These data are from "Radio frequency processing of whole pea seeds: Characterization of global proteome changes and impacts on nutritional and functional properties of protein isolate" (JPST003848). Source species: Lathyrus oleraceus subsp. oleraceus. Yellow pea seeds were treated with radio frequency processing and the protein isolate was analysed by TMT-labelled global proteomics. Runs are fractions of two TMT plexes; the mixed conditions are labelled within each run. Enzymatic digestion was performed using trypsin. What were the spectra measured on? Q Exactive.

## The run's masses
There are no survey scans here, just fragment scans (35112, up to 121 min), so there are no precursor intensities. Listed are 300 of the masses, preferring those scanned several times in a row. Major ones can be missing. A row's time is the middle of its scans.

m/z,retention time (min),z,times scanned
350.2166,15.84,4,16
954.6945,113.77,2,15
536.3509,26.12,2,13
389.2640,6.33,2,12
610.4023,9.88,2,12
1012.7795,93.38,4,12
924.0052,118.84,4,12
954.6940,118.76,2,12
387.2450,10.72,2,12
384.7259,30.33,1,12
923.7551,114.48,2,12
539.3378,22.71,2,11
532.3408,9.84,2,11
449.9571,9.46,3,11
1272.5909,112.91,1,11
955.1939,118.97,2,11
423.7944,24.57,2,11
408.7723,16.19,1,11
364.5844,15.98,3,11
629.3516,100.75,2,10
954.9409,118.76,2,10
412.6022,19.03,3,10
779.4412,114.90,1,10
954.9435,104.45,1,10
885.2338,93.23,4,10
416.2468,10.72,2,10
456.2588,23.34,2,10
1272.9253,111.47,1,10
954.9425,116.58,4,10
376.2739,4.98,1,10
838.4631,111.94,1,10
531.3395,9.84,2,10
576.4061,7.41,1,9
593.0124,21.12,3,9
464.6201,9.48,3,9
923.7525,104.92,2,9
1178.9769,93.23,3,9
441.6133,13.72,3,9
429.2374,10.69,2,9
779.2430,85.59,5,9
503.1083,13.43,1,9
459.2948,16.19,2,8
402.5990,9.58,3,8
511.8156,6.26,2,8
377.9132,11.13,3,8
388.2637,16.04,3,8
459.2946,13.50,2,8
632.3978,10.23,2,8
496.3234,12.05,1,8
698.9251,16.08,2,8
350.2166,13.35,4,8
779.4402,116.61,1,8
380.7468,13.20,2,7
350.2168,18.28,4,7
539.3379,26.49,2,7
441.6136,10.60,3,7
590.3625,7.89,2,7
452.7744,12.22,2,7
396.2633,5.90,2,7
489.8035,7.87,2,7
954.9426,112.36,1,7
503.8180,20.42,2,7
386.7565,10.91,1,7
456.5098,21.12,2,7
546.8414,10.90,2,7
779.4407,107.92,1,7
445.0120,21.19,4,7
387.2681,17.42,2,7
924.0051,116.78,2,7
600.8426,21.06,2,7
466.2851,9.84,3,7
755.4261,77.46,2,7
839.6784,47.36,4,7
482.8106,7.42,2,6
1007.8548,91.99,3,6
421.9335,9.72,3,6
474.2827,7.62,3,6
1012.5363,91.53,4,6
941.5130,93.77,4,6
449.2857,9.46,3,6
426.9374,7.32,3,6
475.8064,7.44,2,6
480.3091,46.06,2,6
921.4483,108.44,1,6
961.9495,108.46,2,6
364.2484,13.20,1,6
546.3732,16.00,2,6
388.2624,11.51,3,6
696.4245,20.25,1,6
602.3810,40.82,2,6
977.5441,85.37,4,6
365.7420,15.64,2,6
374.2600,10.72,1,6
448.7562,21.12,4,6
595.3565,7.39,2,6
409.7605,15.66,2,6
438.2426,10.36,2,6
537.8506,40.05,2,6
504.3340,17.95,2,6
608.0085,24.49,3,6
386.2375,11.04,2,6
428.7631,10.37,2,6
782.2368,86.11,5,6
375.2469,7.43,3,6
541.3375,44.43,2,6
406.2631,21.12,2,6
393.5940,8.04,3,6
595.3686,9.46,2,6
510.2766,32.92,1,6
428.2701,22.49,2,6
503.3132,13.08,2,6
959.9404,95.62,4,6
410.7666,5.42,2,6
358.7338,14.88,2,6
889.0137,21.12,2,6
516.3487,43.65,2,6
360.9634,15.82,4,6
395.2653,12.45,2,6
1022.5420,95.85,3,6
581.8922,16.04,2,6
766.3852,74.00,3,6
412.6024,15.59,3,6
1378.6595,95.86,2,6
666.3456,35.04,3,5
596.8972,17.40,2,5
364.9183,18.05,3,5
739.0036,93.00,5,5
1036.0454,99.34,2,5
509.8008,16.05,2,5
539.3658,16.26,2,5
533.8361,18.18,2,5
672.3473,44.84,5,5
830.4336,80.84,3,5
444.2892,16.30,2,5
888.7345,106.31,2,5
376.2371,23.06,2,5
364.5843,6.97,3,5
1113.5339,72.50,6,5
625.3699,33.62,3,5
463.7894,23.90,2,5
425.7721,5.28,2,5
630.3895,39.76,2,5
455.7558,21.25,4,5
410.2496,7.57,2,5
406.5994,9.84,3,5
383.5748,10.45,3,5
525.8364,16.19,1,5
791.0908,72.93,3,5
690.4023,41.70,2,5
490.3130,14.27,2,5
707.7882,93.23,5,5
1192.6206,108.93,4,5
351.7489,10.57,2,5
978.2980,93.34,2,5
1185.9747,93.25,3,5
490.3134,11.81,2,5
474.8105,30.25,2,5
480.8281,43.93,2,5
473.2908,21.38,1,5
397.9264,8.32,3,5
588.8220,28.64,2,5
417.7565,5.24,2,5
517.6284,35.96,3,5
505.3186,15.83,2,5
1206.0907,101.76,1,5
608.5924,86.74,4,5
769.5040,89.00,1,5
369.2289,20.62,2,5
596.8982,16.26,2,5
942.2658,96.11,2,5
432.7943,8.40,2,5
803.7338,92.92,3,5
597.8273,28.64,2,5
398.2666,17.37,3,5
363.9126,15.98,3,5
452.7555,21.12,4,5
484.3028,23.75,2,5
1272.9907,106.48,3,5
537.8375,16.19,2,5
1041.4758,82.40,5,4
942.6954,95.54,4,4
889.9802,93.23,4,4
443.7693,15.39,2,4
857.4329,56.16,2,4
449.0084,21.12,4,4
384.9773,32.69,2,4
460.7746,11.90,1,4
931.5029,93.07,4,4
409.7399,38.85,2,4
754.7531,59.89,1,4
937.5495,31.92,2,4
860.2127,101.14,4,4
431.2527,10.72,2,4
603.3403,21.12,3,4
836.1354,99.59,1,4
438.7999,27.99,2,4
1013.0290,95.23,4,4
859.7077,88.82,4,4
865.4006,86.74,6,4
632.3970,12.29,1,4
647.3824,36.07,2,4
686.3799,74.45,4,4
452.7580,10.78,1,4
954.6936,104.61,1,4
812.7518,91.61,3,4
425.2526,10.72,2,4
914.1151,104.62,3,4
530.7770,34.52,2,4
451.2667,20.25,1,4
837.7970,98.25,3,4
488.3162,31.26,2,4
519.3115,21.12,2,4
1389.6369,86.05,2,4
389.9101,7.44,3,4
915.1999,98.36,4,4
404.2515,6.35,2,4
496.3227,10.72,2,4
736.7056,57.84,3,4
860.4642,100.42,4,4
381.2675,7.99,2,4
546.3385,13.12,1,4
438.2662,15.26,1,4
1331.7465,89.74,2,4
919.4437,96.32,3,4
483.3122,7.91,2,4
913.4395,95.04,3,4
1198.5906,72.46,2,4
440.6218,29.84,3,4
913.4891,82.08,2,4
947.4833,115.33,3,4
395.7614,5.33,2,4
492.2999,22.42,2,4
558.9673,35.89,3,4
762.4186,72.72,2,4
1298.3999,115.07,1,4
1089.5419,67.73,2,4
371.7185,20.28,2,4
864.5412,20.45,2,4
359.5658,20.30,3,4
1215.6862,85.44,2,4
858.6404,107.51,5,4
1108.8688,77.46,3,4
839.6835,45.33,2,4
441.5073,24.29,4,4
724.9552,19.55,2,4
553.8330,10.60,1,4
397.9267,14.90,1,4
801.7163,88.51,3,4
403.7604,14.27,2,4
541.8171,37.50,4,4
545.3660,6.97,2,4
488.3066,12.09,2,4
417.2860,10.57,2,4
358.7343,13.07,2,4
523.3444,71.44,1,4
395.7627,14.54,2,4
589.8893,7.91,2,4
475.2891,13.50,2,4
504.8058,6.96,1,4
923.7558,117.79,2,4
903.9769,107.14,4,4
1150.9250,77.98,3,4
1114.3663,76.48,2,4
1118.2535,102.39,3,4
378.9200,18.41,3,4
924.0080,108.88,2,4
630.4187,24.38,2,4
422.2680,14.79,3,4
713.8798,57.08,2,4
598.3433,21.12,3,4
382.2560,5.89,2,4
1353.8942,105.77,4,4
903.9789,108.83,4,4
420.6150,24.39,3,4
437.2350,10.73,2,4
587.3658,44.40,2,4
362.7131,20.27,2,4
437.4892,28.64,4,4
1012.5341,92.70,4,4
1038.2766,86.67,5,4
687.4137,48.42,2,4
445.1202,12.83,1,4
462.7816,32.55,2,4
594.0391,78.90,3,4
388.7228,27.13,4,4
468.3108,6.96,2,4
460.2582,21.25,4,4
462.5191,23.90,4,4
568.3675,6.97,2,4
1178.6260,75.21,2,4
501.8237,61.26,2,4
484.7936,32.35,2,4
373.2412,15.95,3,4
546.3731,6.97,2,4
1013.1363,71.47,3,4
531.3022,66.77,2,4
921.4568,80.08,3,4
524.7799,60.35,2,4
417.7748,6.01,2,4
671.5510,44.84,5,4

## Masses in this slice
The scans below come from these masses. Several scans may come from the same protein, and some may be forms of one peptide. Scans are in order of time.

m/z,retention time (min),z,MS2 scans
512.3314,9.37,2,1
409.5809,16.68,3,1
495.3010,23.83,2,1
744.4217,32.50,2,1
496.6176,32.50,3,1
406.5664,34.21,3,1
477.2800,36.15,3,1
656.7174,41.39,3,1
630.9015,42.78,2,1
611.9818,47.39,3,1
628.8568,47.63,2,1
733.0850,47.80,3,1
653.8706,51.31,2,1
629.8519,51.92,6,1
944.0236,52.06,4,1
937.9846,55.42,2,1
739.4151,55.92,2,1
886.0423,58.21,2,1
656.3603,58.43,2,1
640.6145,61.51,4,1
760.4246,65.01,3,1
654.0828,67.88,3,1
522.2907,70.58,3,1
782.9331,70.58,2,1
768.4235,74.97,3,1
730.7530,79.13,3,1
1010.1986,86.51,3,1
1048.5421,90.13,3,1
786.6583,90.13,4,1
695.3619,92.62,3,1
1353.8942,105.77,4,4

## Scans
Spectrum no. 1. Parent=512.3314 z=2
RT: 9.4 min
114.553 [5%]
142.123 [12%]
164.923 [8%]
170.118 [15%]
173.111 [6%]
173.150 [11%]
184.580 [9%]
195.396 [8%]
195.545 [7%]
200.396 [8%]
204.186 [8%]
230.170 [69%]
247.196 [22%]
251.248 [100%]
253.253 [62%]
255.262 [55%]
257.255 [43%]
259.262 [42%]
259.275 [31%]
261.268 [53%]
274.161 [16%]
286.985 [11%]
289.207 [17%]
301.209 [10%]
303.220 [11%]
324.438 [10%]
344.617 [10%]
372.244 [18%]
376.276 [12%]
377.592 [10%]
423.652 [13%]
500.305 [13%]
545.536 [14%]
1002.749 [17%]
Call: unidentified

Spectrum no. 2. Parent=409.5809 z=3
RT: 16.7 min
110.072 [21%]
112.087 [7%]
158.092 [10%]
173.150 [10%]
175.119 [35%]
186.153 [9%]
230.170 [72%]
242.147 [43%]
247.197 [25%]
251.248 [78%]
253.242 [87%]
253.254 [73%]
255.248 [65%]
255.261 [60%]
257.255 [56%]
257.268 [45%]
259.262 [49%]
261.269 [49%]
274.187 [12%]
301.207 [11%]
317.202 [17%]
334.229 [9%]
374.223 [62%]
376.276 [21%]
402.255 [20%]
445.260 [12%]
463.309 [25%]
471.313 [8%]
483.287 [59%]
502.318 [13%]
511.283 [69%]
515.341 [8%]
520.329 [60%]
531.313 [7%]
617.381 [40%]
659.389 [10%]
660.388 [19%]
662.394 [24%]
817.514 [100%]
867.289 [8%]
Call: [+229.1629]-SGHVPGSK[+229.1629]
Estimated confidence: near certain
Marked peaks: 376.276 is y1, 463.309 is y2, 520.329 is y3, 617.381 is y4, 317.202 is b1, 374.223 is b2, 511.283 is b3, 502.318 is y3-H2O, 483.287 is a3, 110.072 is immonium H, 230.170 is tag ion

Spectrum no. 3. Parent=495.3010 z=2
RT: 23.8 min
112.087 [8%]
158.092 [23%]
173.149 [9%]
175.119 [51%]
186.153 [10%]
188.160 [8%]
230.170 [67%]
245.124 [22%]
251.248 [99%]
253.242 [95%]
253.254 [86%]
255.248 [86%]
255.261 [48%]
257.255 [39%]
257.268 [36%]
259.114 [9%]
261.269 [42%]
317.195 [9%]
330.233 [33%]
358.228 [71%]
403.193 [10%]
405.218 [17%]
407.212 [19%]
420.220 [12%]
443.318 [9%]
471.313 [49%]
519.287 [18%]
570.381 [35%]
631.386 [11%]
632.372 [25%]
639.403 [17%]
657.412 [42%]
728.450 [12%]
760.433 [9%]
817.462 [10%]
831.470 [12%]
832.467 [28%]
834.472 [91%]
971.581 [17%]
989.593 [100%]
Call: [+229.1629]-QIVSASR
Estimated confidence: near certain
Marked peaks: 175.119 is y1, 420.220 is y4, 519.287 is y5, 632.372 is y6, 358.228 is b1, 471.313 is b2, 570.381 is b3, 657.412 is b4, 728.450 is b5, 158.092 is y1-NH3, 245.124 is y2-NH3, 403.193 is y4-NH3, 639.403 is b4-H2O, 330.233 is a1, 443.318 is a2, 989.593 is parent, 112.087 is immonium R-NH3, 230.170 is tag ion

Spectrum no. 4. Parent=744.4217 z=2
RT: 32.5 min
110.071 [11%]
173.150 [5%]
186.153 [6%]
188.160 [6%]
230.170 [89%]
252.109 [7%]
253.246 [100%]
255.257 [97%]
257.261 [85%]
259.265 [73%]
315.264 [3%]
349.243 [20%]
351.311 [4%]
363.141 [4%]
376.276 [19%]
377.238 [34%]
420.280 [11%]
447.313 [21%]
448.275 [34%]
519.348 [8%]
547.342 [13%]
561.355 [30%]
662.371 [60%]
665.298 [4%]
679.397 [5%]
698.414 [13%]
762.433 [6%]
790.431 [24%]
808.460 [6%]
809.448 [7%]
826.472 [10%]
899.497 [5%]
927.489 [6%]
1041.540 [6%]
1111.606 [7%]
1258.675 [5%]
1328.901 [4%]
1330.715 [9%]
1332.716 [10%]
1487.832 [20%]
Call: [+229.1629]-FAVDQHNAK[+229.1629]
Estimated confidence: near certain
Marked peaks: 376.276 is y1, 447.313 is y2, 561.355 is y3, 698.414 is y4, 826.472 is y5, 1111.606 is y8, 377.238 is b1, 448.275 is b2, 547.342 is b3, 662.371 is b4, 790.431 is b5, 927.489 is b6, 1041.540 is b7, 809.448 is y5-NH3, 349.243 is a1, 420.280 is a2, 519.348 is a3, 762.433 is a5, 899.497 is a6, 1487.832 is parent, 110.071 is immonium H, 230.170 is tag ion

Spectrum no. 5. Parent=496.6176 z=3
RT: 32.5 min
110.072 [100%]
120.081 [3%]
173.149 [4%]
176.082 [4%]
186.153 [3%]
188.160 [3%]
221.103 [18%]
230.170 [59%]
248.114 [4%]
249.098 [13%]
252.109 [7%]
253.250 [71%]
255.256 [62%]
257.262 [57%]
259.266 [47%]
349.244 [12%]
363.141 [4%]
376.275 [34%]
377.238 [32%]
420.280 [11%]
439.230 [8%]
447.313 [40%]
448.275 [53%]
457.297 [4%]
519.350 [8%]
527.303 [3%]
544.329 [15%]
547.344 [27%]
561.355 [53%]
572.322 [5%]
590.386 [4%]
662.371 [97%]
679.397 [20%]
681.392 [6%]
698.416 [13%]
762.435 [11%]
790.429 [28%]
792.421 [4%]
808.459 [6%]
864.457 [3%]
Same neutral mass as scan 4, in a different charge state and at about the same time. Recurring here: scan 4's b2, b3, b4, b5, y1, y2, y3 and y4.
Call: [+229.1629]-FAVDQHNAK[+229.1629]
Estimated confidence: near certain
Marked peaks: 376.275 is y1, 447.313 is y2, 561.355 is y3, 698.416 is y4, 377.238 is b1, 448.275 is b2, 547.344 is b3, 662.371 is b4, 790.429 is b5, 544.329 is y3-NH3, 681.392 is y4-NH3, 349.244 is a1, 420.280 is a2, 519.350 is a3, 762.435 is a5, 252.109 is int HN, 110.072 is immonium H, 120.081 is immonium F, 230.170 is tag ion

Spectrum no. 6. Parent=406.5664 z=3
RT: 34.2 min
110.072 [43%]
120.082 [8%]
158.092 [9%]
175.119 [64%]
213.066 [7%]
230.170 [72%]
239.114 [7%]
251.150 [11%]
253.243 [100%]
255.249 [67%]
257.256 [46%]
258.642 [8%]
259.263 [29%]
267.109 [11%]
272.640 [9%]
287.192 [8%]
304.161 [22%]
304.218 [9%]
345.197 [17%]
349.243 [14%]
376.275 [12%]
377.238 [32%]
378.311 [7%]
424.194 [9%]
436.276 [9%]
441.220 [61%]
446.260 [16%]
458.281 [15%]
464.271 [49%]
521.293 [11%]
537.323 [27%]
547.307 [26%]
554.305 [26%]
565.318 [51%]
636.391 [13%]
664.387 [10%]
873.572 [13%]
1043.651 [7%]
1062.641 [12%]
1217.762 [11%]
Call: [+229.1629]-FSTVIHER
Estimated confidence: near certain
Marked peaks: 175.119 is y1, 304.161 is y2, 441.220 is y3, 554.305 is y4, 377.238 is b1, 464.271 is b2, 565.318 is b3, 664.387 is b4, 158.092 is y1-NH3, 424.194 is y3-NH3, 446.260 is b2-H2O, 547.307 is b3-H2O, 349.243 is a1, 436.276 is a2, 537.323 is a3, 636.391 is a4, 239.114 is int HE-CO, 251.150 is int IH, 267.109 is int HE, 110.072 is immonium H, 120.082 is immonium F, 230.170 is tag ion

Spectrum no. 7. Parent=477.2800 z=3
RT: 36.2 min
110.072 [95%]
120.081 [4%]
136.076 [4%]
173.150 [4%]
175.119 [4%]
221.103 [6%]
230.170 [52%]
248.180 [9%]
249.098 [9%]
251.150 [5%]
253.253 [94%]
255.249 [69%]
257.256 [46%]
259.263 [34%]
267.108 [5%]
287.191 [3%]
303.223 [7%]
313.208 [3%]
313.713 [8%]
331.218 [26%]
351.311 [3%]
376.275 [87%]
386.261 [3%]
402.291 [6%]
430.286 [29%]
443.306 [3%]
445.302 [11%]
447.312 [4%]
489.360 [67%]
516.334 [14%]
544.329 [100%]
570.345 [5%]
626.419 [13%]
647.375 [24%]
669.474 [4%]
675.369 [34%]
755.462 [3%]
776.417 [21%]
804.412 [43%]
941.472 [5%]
Call: [+229.1629]-TVNMEHIK[+229.1629]
Estimated confidence: near certain
Marked peaks: 376.275 is y1, 489.360 is y2, 626.419 is y3, 313.713 is y3++, 755.462 is y4, 331.218 is b1, 430.286 is b2, 544.329 is b3, 675.369 is b4, 804.412 is b5, 941.472 is b6, 303.223 is a1, 402.291 is a2, 516.334 is a3, 647.375 is a4, 776.417 is a5, 249.098 is int EH-H2O, 251.150 is int HI, 267.108 is int EH, 110.072 is immonium H, 230.170 is tag ion

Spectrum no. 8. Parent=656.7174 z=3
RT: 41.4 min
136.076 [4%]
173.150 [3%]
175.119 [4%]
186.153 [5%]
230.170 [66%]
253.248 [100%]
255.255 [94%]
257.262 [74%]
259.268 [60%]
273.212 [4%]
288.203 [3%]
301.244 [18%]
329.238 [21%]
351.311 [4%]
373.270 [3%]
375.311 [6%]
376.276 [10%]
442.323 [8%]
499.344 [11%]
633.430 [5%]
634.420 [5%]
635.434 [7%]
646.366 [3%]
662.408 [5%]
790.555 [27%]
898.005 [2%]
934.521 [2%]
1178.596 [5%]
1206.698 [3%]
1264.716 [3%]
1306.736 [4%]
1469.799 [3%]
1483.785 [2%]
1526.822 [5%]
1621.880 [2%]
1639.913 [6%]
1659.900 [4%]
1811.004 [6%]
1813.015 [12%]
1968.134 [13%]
Call: [+229.1629]-VLGYTGNEDGK[+229.1629]K[+229.1629]
Estimated confidence: near certain
Marked peaks: 376.276 is y1, 790.555 is y3, 1306.736 is y8, 1469.799 is y9, 1526.822 is y10, 1639.913 is y11, 329.238 is b1, 442.323 is b2, 499.344 is b3, 662.408 is b4, 934.521 is b7, 1178.596 is b9, 301.244 is a1, 1968.134 is parent, 136.076 is immonium Y, 230.170 is tag ion

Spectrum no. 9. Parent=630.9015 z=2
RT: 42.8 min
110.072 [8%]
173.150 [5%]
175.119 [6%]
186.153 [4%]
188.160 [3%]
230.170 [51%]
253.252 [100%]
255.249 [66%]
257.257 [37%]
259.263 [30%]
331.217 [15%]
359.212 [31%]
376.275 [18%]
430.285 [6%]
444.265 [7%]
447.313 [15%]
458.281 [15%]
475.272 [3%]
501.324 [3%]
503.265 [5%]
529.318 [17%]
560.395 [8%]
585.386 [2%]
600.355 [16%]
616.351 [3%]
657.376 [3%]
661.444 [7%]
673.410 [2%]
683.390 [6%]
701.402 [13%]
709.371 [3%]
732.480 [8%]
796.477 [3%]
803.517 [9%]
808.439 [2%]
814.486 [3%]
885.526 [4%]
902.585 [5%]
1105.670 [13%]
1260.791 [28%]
Call: [+229.1629]-EVAATLAK[+229.1629]
Estimated confidence: near certain
Marked peaks: 376.275 is y1, 447.313 is y2, 560.395 is y3, 661.444 is y4, 732.480 is y5, 803.517 is y6, 902.585 is y7, 359.212 is b1, 458.281 is b2, 529.318 is b3, 600.355 is b4, 701.402 is b5, 814.486 is b6, 885.526 is b7, 683.390 is b5-H2O, 796.477 is b6-H2O, 331.217 is a1, 430.285 is a2, 501.324 is a3, 673.410 is a5, 1260.791 is parent, 230.170 is tag ion

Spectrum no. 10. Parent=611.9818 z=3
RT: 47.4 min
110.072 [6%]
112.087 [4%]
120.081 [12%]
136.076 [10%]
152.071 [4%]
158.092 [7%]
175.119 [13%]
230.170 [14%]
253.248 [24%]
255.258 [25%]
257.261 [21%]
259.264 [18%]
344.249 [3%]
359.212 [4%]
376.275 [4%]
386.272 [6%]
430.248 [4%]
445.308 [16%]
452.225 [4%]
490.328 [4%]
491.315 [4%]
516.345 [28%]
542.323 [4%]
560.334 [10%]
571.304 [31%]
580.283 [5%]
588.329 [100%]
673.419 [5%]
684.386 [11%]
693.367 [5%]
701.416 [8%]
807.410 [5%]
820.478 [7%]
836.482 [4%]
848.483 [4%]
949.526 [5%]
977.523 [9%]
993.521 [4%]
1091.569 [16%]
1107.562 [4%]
Call: [+229.1629]-ELHSM[+15.9949]SGSSLSAARR
Estimated confidence: toss-up
Alternative assignments: [+229.1629]-AATRQDAAGVASAEMR - long shot
The fragments do not clearly separate these candidates.
Marked peaks (best match): 175.119 is y1, 560.334 is y5, 673.419 is y6, 359.212 is b1, 158.092 is y1-NH3, 542.323 is y5-H2O, 110.072 is immonium H, 112.087 is immonium R-NH3, 230.170 is tag ion

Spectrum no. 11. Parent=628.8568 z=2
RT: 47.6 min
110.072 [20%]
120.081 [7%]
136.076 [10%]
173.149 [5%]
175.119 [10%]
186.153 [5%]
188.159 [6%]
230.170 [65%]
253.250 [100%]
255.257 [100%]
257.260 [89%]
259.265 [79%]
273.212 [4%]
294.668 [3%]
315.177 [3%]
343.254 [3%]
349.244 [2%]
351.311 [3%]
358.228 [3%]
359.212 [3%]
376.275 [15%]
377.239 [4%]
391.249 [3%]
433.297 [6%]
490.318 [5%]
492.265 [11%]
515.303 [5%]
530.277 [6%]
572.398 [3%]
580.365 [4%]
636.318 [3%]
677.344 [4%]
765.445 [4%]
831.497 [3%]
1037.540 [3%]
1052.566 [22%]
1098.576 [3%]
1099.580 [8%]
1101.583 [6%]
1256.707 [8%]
Call: [+229.1629]-FDGQFGK[+229.1629]
Estimated confidence: very likely
Marked peaks: 376.275 is y1, 433.297 is y2, 580.365 is y3, 765.445 is y5, 377.239 is b1, 492.265 is b2, 677.344 is b4, 349.244 is a1, 1256.707 is parent, 120.081 is immonium F, 230.170 is tag ion

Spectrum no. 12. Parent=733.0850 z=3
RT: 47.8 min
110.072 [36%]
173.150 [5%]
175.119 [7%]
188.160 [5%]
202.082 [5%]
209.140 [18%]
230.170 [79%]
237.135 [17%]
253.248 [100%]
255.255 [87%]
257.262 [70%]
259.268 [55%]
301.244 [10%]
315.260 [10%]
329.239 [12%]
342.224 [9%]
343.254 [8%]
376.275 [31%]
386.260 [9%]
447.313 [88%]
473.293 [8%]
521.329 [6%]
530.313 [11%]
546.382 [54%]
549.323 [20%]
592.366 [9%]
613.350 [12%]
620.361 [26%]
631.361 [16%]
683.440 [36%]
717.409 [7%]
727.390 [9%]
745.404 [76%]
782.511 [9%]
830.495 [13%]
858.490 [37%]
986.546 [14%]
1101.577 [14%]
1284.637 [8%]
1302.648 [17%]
Call: [+229.1629]-VGSGTNIQDNSLVHVAK[+229.1629]
Estimated confidence: near certain
Marked peaks: 376.275 is y1, 447.313 is y2, 546.382 is y3, 683.440 is y4, 342.224 is y4++, 782.511 is y5, 329.239 is b1, 386.260 is b2, 473.293 is b3, 530.313 is b4, 631.361 is b5, 745.404 is b6, 858.490 is b7, 986.546 is b8, 1101.577 is b9, 1302.648 is b11, 613.350 is b5-H2O, 727.390 is b6-H2O, 1284.637 is b11-H2O, 301.244 is a1, 717.409 is a6, 830.495 is a7, 202.082 is int NS, 209.140 is int VH-CO, 237.135 is int VH, 110.072 is immonium H, 230.170 is tag ion

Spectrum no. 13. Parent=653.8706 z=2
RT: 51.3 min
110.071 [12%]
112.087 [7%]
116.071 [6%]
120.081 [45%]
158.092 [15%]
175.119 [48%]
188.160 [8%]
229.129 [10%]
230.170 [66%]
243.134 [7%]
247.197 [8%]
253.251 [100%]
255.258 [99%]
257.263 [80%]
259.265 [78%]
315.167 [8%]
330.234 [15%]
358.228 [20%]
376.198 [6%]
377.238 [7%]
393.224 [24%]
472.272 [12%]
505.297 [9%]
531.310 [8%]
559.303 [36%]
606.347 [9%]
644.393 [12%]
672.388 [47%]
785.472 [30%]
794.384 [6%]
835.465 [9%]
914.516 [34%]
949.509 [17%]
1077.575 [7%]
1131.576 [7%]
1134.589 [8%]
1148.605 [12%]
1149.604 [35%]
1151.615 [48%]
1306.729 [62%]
Call: [+229.1629]-QNSLLEFAR
Estimated confidence: near certain
Marked peaks: 175.119 is y1, 393.224 is y3, 835.465 is y7, 949.509 is y8, 358.228 is b1, 472.272 is b2, 559.303 is b3, 672.388 is b4, 785.472 is b5, 914.516 is b6, 158.092 is y1-NH3, 229.129 is y2-NH3, 376.198 is y3-NH3, 330.234 is a1, 531.310 is a3, 644.393 is a4, 1306.729 is parent, 315.167 is int NSL, 112.087 is immonium R-NH3, 120.081 is immonium F, 230.170 is tag ion

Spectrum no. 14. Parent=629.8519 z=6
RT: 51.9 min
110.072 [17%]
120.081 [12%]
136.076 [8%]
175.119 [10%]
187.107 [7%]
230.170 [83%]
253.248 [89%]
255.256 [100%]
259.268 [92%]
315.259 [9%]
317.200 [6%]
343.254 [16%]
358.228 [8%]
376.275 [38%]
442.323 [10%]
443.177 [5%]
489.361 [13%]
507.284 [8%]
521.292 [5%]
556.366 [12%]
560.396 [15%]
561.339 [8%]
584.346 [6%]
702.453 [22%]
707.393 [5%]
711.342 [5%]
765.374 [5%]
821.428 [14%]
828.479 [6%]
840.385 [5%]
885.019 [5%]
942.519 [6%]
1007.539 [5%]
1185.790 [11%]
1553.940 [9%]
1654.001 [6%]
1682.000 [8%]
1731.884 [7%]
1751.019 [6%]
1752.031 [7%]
Call: [+229.1629]-K[+229.1629]DGPK[+229.1629]PGWQSVPTEDPAVQDAANHAIK[+229.1629] at M+1
Estimated confidence: likely
Alternative assignments: [+229.1629]-K[+229.1629]DGPK[+229.1629]PGWQSVPTEDPAVQDAAN[+0.9840]HAIK[+229.1629] - long shot; [+229.1629]-K[+229.1629]DGPK[+229.1629]PGWQSVPTEDPAVQ[+0.9840]DAANHAIK[+229.1629] - long shot
Deamidation and a 13C precursor both add about 1 Da.
Marked peaks (best match): 376.275 is y1, 489.361 is y2, 560.396 is y3, 702.453 is b2, 1553.940 is b8, 1682.000 is b9, 561.339 is b9+++, 885.019 is b10++, 1751.019 is b10-H2O, 1654.001 is a9, 443.177 is int PTED, 110.072 is immonium H, 230.170 is tag ion, 1752.031 is b10-H2O iso1

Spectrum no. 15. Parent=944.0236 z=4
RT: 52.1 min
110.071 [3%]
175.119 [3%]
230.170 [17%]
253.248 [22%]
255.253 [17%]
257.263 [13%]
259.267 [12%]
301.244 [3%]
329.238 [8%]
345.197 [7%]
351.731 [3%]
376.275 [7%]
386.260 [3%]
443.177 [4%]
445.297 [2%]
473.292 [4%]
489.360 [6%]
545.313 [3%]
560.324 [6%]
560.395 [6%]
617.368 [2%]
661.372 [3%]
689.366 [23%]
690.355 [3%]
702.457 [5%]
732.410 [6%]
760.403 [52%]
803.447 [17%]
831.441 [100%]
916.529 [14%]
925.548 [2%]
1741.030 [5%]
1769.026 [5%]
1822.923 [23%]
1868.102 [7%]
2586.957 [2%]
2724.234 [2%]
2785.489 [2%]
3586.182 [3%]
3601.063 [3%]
Call: [+229.1629]-K[+229.1629]DGPK[+229.1629]PGWQSVPTEDPAVQDAANHAIK[+229.1629]
Estimated confidence: very likely
Marked peaks: 376.275 is y1, 489.360 is y2, 560.395 is y3, 732.410 is y12++, 702.457 is b2, 351.731 is b2++, 1769.026 is b10, 1868.102 is b11, 925.548 is b11-H2O++, 1741.030 is a10, 110.071 is immonium H, 230.170 is tag ion

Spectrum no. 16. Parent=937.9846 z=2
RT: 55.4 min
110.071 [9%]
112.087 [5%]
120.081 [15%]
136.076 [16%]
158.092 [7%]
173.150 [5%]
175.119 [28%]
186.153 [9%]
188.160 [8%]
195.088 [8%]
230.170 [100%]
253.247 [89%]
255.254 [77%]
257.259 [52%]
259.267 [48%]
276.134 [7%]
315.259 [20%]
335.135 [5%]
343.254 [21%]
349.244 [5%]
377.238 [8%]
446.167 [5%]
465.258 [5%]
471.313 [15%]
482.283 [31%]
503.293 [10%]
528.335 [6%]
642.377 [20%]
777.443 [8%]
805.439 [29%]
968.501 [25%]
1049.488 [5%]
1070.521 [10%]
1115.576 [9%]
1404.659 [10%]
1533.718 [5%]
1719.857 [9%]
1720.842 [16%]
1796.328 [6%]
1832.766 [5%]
Call: [+229.1629]-LQGNYYFQEQLSR
Estimated confidence: near certain
Marked peaks: 175.119 is y1, 503.293 is y4, 1070.521 is y8, 1404.659 is y11, 343.254 is b1, 471.313 is b2, 528.335 is b3, 642.377 is b4, 805.439 is b5, 968.501 is b6, 1115.576 is b7, 158.092 is y1-NH3, 315.259 is a1, 777.443 is a5, 335.135 is int GNY, 112.087 is immonium R-NH3, 120.081 is immonium F, 136.076 is immonium Y, 230.170 is tag ion

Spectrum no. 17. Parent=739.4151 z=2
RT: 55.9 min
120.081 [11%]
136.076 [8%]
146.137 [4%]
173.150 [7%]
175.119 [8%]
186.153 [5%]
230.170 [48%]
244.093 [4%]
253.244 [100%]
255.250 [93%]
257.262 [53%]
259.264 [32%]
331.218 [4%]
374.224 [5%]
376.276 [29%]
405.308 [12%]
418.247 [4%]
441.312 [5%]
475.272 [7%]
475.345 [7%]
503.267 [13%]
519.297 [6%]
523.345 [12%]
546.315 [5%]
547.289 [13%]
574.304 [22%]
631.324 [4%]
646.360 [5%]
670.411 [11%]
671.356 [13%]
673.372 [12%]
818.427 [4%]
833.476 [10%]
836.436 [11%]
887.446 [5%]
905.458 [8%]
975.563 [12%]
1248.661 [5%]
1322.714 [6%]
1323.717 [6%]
Call: [+229.1629]-SGEPAFSVLVSR
Estimated confidence: very likely
Marked peaks: 175.119 is y1, 975.563 is y9, 374.224 is b2, 503.267 is b3, 671.356 is b5, 818.427 is b6, 905.458 is b7, 887.446 is b7-H2O, 475.272 is a3, 120.081 is immonium F, 230.170 is tag ion

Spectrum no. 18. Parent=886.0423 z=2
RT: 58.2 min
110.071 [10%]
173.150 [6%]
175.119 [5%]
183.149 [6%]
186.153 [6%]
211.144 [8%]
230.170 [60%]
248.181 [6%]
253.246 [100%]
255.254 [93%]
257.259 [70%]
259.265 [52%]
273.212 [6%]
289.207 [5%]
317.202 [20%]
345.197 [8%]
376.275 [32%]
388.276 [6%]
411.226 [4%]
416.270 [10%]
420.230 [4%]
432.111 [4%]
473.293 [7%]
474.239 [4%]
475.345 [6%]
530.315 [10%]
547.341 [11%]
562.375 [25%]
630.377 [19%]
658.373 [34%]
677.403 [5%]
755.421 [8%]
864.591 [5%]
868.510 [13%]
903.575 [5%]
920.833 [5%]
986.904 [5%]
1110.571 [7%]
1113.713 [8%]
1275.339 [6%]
Call: [+229.1629]-SVGGQPIIIDSVK[+229.1629]
Estimated confidence: near certain
Marked peaks: 376.275 is y1, 475.345 is y2, 562.375 is y3, 677.403 is y4, 903.575 is y6, 1113.713 is y8, 317.202 is b1, 416.270 is b2, 473.293 is b3, 530.315 is b4, 658.373 is b5, 755.421 is b6, 868.510 is b7, 289.207 is a1, 388.276 is a2, 630.377 is a5, 230.170 is tag ion

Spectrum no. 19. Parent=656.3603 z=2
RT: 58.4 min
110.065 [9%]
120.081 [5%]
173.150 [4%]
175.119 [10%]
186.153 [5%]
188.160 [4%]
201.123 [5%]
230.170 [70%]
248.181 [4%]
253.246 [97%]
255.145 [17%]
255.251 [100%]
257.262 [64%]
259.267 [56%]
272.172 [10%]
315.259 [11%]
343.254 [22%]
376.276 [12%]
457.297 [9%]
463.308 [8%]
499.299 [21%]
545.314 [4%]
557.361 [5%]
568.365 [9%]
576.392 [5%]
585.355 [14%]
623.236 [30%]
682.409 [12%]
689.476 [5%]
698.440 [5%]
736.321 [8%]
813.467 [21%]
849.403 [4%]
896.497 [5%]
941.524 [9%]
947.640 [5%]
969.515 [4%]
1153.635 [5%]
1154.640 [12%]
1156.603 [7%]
Call: [+229.1629]-C[+45.9877]EDILSK[+229.1629]
Estimated confidence: very likely
Marked peaks: 376.276 is y1, 463.308 is y2, 576.392 is y3, 689.476 is y4, 623.236 is b3, 736.321 is b4, 849.403 is b5, 230.170 is tag ion

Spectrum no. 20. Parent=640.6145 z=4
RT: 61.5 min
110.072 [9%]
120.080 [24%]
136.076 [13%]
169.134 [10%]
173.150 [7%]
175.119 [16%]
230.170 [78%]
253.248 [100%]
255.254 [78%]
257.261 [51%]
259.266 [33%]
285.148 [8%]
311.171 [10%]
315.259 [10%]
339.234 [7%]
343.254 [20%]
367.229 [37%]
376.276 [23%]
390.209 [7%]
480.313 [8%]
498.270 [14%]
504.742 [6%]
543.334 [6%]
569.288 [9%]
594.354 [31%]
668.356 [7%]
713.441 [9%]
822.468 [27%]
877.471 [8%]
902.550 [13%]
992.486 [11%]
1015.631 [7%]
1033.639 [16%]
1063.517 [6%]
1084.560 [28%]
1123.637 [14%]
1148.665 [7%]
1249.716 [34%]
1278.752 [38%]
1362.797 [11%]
Call: [+229.1629]-HLNLDFDLITDENGK[+229.1629]K[+229.1629]
Estimated confidence: near certain
Marked peaks: 376.276 is y1, 1033.639 is y5, 1148.665 is y6, 1249.716 is y7, 1362.797 is y8, 367.229 is b1, 480.313 is b2, 594.354 is b3, 822.468 is b5, 1084.560 is b7, 1015.631 is y5-H2O, 339.234 is a1, 110.072 is immonium H, 120.080 is immonium F, 230.170 is tag ion

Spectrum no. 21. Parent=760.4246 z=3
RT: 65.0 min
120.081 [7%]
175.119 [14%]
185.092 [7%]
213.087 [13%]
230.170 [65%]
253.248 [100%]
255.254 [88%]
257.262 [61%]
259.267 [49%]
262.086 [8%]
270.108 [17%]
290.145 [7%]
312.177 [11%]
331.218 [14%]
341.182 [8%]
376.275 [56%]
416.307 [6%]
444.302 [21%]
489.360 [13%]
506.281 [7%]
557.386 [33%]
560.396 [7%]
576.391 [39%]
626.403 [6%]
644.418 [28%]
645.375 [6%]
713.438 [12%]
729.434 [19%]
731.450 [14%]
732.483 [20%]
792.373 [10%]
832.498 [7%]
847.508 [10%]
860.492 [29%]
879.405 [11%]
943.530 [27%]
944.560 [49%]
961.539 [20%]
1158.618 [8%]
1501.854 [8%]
Call: [+229.1629]-TILSSETM[+15.9949]NIPDGVSIK[+229.1629]
Estimated confidence: near certain
Marked peaks: 376.275 is y1, 489.360 is y2, 576.391 is y3, 732.483 is y5, 847.508 is y6, 944.560 is y7, 331.218 is b1, 444.302 is b2, 557.386 is b3, 644.418 is b4, 731.450 is b5, 860.492 is b6, 961.539 is b7, 626.403 is b4-H2O, 713.438 is b5-H2O, 943.530 is b7-H2O, 1158.618 is b9-CH4SO, 416.307 is a2, 832.498 is a6, 185.092 is int PD-CO, 213.087 is int PD, 262.086 is int M[+15.9949]N, 270.108 is int PDG, 230.170 is tag ion

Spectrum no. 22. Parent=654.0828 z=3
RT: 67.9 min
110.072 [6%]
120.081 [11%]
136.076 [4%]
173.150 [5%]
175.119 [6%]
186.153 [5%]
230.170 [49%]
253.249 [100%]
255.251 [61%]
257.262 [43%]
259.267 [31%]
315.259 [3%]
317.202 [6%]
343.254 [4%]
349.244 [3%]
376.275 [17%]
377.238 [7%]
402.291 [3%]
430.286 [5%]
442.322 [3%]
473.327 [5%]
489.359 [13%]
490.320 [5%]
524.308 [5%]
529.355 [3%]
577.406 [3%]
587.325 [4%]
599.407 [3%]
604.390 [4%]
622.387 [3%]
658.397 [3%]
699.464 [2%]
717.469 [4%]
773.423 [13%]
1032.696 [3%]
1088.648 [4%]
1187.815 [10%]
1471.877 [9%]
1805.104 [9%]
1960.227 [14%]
Call: [+229.1629]-SIVEDLK[+229.1629]IDLK[+229.1629]
Estimated confidence: near certain
Marked peaks: 376.275 is y1, 489.359 is y2, 604.390 is y3, 717.469 is y4, 1187.815 is y6, 317.202 is b1, 430.286 is b2, 529.355 is b3, 658.397 is b4, 773.423 is b5, 622.387 is b7++, 1471.877 is b9, 699.464 is y4-H2O, 402.291 is a2, 1960.227 is parent, 230.170 is tag ion

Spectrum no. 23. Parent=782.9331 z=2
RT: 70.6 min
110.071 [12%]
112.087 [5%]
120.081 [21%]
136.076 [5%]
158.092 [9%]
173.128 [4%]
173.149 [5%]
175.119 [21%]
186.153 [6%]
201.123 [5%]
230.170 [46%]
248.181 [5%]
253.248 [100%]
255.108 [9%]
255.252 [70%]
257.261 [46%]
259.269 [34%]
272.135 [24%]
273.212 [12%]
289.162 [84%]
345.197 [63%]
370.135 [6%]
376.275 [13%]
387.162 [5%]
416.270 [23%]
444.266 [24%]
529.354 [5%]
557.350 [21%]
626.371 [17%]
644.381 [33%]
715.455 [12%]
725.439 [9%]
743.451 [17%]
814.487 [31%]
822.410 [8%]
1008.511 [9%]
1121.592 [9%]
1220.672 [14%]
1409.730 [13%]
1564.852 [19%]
Call: [+229.1629]-DVLSVAFSIDNR
Estimated confidence: near certain
Marked peaks: 175.119 is y1, 289.162 is y2, 822.410 is y7, 1008.511 is y9, 1121.592 is y10, 1220.672 is y11, 345.197 is b1, 444.266 is b2, 557.350 is b3, 644.381 is b4, 743.451 is b5, 814.487 is b6, 158.092 is y1-NH3, 272.135 is y2-NH3, 387.162 is y3-NH3, 626.371 is b4-H2O, 725.439 is b5-H2O, 416.270 is a2, 529.354 is a3, 715.455 is a5, 1564.852 is parent, 173.128 is int LS-CO, 201.123 is int LS, 112.087 is immonium R-NH3, 120.081 is immonium F, 230.170 is tag ion

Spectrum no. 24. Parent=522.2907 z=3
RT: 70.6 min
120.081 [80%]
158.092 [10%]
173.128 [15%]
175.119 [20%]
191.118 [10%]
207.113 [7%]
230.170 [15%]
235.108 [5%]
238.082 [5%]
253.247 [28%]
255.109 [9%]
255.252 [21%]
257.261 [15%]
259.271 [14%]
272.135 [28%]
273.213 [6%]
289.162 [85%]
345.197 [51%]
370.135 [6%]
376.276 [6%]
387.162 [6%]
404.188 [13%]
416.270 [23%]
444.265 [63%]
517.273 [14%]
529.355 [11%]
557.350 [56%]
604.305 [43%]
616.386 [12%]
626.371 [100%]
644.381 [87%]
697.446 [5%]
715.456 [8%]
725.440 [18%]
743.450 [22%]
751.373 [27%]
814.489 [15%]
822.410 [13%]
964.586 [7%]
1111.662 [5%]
Same neutral mass as scan 23, at another charge and at about the same time. The peaks in common include that scan's b2, b3, b4, b5, b6, y1, y2 and y7.
Call: [+229.1629]-DVLSVAFSIDNR
Estimated confidence: near certain
Marked peaks: 175.119 is y1, 289.162 is y2, 404.188 is y3, 517.273 is y4, 604.305 is y5, 751.373 is y6, 822.410 is y7, 345.197 is b1, 444.265 is b2, 557.350 is b3, 644.381 is b4, 743.450 is b5, 814.489 is b6, 158.092 is y1-NH3, 272.135 is y2-NH3, 387.162 is y3-NH3, 626.371 is b4-H2O, 725.440 is b5-H2O, 416.270 is a2, 529.355 is a3, 616.386 is a4, 715.456 is a5, 207.113 is int FS-CO, 235.108 is int FS, 120.081 is immonium F, 230.170 is tag ion

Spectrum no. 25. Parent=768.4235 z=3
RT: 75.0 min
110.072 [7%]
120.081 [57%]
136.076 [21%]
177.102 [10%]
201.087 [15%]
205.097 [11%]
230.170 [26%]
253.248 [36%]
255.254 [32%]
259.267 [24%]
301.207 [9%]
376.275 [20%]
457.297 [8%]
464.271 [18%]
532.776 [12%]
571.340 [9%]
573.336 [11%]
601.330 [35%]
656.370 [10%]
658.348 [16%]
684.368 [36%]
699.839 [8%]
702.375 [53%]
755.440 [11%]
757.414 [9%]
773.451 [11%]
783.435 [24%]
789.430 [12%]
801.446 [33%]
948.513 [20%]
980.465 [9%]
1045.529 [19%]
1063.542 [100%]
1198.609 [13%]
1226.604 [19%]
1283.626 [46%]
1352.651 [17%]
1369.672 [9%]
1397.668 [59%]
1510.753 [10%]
Call: [+229.1629]-ATASSAALVSDYVGYLEK[+229.1629]
Estimated confidence: toss-up
Marked peaks: 376.275 is y1, 301.207 is b1, 789.430 is b7, 1198.609 is y8-NH3, 136.076 is immonium Y, 230.170 is tag ion

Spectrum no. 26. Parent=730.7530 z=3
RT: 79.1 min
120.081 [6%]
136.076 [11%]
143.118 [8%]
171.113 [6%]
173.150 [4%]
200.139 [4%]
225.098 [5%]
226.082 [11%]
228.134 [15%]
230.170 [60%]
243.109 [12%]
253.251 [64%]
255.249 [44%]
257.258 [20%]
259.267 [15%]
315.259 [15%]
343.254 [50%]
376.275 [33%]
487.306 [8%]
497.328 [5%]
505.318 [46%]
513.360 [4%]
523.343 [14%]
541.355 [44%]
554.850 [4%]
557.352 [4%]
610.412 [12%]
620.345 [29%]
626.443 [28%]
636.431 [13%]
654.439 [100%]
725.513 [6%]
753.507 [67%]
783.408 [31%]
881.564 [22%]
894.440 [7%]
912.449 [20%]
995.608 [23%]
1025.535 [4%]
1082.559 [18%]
Call: [+229.1629]-LPTIVQNLGLEYDEK[+229.1629]
Estimated confidence: near certain
Marked peaks: 376.275 is y1, 505.318 is y2, 620.345 is y3, 783.408 is y4, 912.449 is y5, 1025.535 is y6, 1082.559 is y7, 343.254 is b1, 541.355 is b3, 654.439 is b4, 753.507 is b5, 881.564 is b6, 995.608 is b7, 487.306 is y2-H2O, 894.440 is y5-H2O, 523.343 is b3-H2O, 636.431 is b4-H2O, 315.259 is a1, 513.360 is a3, 626.443 is a4, 725.513 is a5, 143.118 is int LG-CO, 171.113 is int LG, 200.139 is int VQ-CO, 228.134 is int VQ, 243.109 is int QN, 136.076 is immonium Y, 230.170 is tag ion

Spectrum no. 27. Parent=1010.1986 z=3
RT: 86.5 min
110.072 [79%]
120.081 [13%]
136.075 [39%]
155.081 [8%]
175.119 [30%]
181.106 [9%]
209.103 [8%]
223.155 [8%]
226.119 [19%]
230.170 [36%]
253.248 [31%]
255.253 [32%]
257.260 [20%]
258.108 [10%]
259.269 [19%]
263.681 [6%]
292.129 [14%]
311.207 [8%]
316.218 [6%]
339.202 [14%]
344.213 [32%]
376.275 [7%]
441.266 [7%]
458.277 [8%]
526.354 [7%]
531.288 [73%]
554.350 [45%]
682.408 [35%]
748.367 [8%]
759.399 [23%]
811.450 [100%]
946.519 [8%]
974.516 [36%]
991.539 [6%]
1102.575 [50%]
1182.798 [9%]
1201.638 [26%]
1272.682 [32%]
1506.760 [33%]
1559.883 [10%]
Call: [+229.1629]-NPIQEYQVAHIPGALFFDIDGIADR
Estimated confidence: near certain
Marked peaks: 175.119 is y1, 531.288 is y5, 759.399 is y7, 1506.760 is y14, 344.213 is b1, 441.266 is b2, 554.350 is b3, 682.408 is b4, 811.450 is b5, 974.516 is b6, 1102.575 is b7, 1201.638 is b8, 1272.682 is b9, 316.218 is a1, 526.354 is a3, 946.519 is a6, 155.081 is int PG, 209.103 is int AH, 226.119 is int PGA, 258.108 is int QE, 292.129 is int YQ, 339.202 is int PIQ, 110.072 is immonium H, 120.081 is immonium F, 136.075 is immonium Y, 230.170 is tag ion

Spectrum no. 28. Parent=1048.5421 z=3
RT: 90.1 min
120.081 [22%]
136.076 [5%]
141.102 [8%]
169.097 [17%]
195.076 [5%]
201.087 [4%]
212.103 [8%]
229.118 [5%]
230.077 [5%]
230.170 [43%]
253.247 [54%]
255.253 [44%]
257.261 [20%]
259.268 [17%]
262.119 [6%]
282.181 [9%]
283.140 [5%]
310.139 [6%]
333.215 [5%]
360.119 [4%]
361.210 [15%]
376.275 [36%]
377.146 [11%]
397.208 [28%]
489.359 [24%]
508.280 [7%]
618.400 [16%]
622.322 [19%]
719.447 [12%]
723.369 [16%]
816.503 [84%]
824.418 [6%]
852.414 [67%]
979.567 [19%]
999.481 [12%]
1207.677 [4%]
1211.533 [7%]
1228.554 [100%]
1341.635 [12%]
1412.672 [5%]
Call: [+229.1629]-MFNTEFNDIAENPALDLYPTELK[+229.1629]
Estimated confidence: near certain
Marked peaks: 376.275 is y1, 489.359 is y2, 618.400 is y3, 719.447 is y4, 816.503 is y5, 979.567 is y6, 1207.677 is y8, 361.210 is b1, 508.280 is b2, 622.322 is b3, 723.369 is b4, 852.414 is b5, 999.481 is b6, 1228.554 is b8, 1341.635 is b9, 1412.672 is b10, 1211.533 is b8-NH3, 333.215 is a1, 824.418 is a5, 141.102 is int PA-CO, 169.097 is int PA, 201.087 is int AE, 212.103 is int NP, 229.118 is int DI, 230.077 is int ND, 262.119 is int FN, 282.181 is int PAL, 283.140 is int NPA, 377.146 is int FND, 397.208 is int PALD, 120.081 is immonium F, 136.076 is immonium Y, 230.170 is tag ion

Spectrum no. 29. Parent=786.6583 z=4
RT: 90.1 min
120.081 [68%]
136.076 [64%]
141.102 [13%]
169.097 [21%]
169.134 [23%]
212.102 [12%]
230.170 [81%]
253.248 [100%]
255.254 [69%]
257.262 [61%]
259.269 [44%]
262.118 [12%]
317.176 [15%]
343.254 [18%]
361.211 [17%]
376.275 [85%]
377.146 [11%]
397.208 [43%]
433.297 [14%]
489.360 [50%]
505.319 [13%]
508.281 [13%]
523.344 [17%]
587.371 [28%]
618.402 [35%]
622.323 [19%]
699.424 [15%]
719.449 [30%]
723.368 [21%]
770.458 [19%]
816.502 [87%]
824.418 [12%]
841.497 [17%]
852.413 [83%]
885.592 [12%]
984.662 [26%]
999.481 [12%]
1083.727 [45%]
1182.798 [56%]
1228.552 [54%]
The same neutral mass as scan 28, at another charge and at about the same time. Shared peaks include that scan's b5, b6, b8, y1, y2, y3, y4 and y5.
Call: [+229.1629]-MFNTEFNDIAENPALDLYPTELK[+229.1629]
Estimated confidence: near certain
Marked peaks: 376.275 is y1, 489.360 is y2, 618.402 is y3, 719.449 is y4, 816.502 is y5, 361.211 is b1, 508.281 is b2, 622.323 is b3, 723.368 is b4, 852.413 is b5, 999.481 is b6, 1228.552 is b8, 824.418 is a5, 141.102 is int PA-CO, 169.097 is int PA, 212.102 is int NP, 262.118 is int FN, 377.146 is int FND, 397.208 is int PALD, 120.081 is immonium F, 136.076 is immonium Y, 230.170 is tag ion

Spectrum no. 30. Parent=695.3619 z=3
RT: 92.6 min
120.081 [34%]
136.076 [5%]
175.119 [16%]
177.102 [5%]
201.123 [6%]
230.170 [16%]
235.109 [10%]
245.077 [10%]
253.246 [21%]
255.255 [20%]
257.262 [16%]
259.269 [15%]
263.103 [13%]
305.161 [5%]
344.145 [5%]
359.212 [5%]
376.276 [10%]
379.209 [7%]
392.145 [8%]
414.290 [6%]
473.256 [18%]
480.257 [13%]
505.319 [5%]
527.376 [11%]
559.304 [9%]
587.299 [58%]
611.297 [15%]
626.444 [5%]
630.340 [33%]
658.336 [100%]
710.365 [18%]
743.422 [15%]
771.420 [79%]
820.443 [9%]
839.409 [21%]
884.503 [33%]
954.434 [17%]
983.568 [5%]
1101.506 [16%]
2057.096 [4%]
Call: [+229.1629]-ENNALLVFDEVMTGFR
Estimated confidence: near certain
Marked peaks: 175.119 is y1, 379.209 is y3, 480.257 is y4, 611.297 is y5, 710.365 is y6, 839.409 is y7, 954.434 is y8, 1101.506 is y9, 359.212 is b1, 473.256 is b2, 587.299 is b3, 658.336 is b4, 771.420 is b5, 884.503 is b6, 983.568 is b7, 305.161 is y2-NH3, 559.304 is a3, 630.340 is a4, 743.422 is a5, 235.109 is int FD-CO, 245.077 is int DE, 263.103 is int FD, 344.145 is int DEV, 392.145 is int FDE, 120.081 is immonium F, 230.170 is tag ion

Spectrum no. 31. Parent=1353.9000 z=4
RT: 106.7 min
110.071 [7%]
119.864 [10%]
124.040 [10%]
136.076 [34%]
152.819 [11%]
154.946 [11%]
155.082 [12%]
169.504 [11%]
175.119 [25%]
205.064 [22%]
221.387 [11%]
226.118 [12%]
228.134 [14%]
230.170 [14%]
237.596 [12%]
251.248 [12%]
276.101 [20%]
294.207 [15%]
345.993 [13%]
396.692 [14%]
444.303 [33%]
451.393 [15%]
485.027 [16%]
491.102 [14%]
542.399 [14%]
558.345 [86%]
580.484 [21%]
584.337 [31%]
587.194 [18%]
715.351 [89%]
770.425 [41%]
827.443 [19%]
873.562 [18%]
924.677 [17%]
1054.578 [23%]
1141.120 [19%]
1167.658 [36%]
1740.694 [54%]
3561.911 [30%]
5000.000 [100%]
Call: none found

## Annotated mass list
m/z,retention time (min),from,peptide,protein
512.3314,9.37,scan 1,unknown,-
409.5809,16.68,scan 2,[+229.1629]-SGHVPGSK[+229.1629],Sulfurtransferase (A0A9D4YKE6)
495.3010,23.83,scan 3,[+229.1629]-QIVSASR,Guanine nucleotide-binding protein subunit beta (A0A9D4VEV3)
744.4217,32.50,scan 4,[+229.1629]-FAVDQHNAK[+229.1629],Cysteine proteinase inhibitor (A0A9D4XGY3)
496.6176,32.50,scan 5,[+229.1629]-FAVDQHNAK[+229.1629],Cysteine proteinase inhibitor (A0A9D4XGY3)
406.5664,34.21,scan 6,[+229.1629]-FSTVIHER,Catalase (P25890)
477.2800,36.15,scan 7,[+229.1629]-TVNMEHIK[+229.1629],GST C-terminal domain-containing protein (A0A9D4ZX85)
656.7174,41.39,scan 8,[+229.1629]-VLGYTGNEDGK[+229.1629]K[+229.1629],Protein disulfide-isomerase (A0A9D4X3V5)
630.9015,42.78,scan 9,[+229.1629]-EVAATLAK[+229.1629],Prohibitin (A0A9D4X0K8)
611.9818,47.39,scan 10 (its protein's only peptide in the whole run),[+229.1629]-ELHSM[+15.9949]SGSSLSAARR (only a guess),"Uncharacterized protein (A0A9D4XRG4), if the peptide is right (rests on one peptide)"
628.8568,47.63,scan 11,[+229.1629]-FDGQFGK[+229.1629],Protein disulfide-isomerase (A0A9D4X3V5)
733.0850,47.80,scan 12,[+229.1629]-VGSGTNIQDNSLVHVAK[+229.1629],Gamma carbonic anhydrase 1 (A0A9D4W0N5)
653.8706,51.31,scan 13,[+229.1629]-QNSLLEFAR,Cysteine proteinase inhibitor (A0A9D4XGY3)
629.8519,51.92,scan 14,[+229.1629]-K[+229.1629]DGPK[+229.1629]PGWQSVPTEDPAVQDAANHAIK[+229.1629] at M+1 (uncertain),Cysteine proteinase inhibitor (A0A9D4XGY3)
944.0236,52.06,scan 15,[+229.1629]-K[+229.1629]DGPK[+229.1629]PGWQSVPTEDPAVQDAANHAIK[+229.1629],Cysteine proteinase inhibitor (A0A9D4XGY3)
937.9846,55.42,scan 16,[+229.1629]-LQGNYYFQEQLSR,Gamma carbonic anhydrase 1 (A0A9D4W0N5)
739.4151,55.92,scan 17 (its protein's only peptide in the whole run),[+229.1629]-SGEPAFSVLVSR,Glycerol-3-phosphate O-acyltransferase 2 (A0A9D5APF7) (rests on one peptide)
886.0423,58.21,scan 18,[+229.1629]-SVGGQPIIIDSVK[+229.1629],"glutamate-1-semialdehyde 2,1-aminomutase (A0A9D4WIQ7)"
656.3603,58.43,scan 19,[+229.1629]-C[+45.9877]EDILSK[+229.1629],GST C-terminal domain-containing protein (A0A9D4ZX85)
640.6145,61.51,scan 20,[+229.1629]-HLNLDFDLITDENGK[+229.1629]K[+229.1629],RPL9
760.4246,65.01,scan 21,[+229.1629]-TILSSETM[+15.9949]NIPDGVSIK[+229.1629],a variant or close relative of RPL9
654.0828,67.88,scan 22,[+229.1629]-SIVEDLK[+229.1629]IDLK[+229.1629],Guanine nucleotide-binding protein subunit beta (A0A9D4VEV3)
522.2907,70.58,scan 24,[+229.1629]-DVLSVAFSIDNR,Guanine nucleotide-binding protein subunit beta (A0A9D4VEV3)
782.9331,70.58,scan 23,[+229.1629]-DVLSVAFSIDNR,Guanine nucleotide-binding protein subunit beta (A0A9D4VEV3)
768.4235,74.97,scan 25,[+229.1629]-ATASSAALVSDYVGYLEK[+229.1629] (only a guess),"Acetyl-coenzyme-A carboxylase (A0A9D4WWK3), if the peptide is right"
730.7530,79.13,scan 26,[+229.1629]-LPTIVQNLGLEYDEK[+229.1629],Prohibitin (A0A9D4X0K8)
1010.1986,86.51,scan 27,[+229.1629]-NPIQEYQVAHIPGALFFDIDGIADR,Sulfurtransferase (A0A9D4YKE6)
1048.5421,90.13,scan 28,[+229.1629]-MFNTEFNDIAENPALDLYPTELK[+229.1629],GST C-terminal domain-containing protein (A0A9D4ZX85)
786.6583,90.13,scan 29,[+229.1629]-MFNTEFNDIAENPALDLYPTELK[+229.1629],GST C-terminal domain-containing protein (A0A9D4ZX85)
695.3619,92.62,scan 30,[+229.1629]-ENNALLVFDEVMTGFR,"glutamate-1-semialdehyde 2,1-aminomutase (A0A9D4WIQ7)"
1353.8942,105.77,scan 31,unknown,-

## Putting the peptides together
- Scans 2 and 27: 2 peptides of Sulfurtransferase (KIW84_010268, A0A9D4YKE6). These scans cover residues 107-131 and 284-291 of its 377 residues.
- Scans 3, 22, 23 and 24: 3 peptides of Guanine nucleotide-binding protein subunit beta (KIW84_070133, A0A9D4VEV3). These scans cover residues 107-125 and 266-276 of its 324 residues.
- Scans 4, 5, 13, 14 and 15: 3 peptides of Cysteine proteinase inhibitor (KIW84_044763, A0A9D4XGY3). These scans cover residues 67-84 and 151-177 of its 245 residues.
- Scans 7, 19, 28 and 29: 3 peptides of GST C-terminal domain-containing protein (KIW84_073358, A0A9D4ZX85). These scans cover residues 182-204, 248-254 and 314-321 of its 356 residues.
- Scans 8 and 11: 2 peptides of Protein disulfide-isomerase (KIW84_057702, A0A9D4X3V5). These scans cover residues 270-276 and 367-378 of its 568 residues.
- Scans 9 and 26: 2 peptides of Prohibitin (KIW84_056413, A0A9D4X0K8). These scans cover residues 108-122 and 251-258 of its 279 residues.
- Scans 12 and 16: 2 peptides of Gamma carbonic anhydrase 1 (KIW84_060181, A0A9D4W0N5). These scans cover residues 29-41 and 94-110 of its 273 residues.
- Scans 18 and 30: 2 peptides of glutamate-1-semialdehyde 2,1-aminomutase (KIW84_050033, A0A9D4WIQ7). These scans cover residues 78-90 and 279-294 of its 475 residues.
- Scans 20 and 21: 2 peptides of Large ribosomal subunit protein uL6 (RPL9, P30707) or of its close relatives.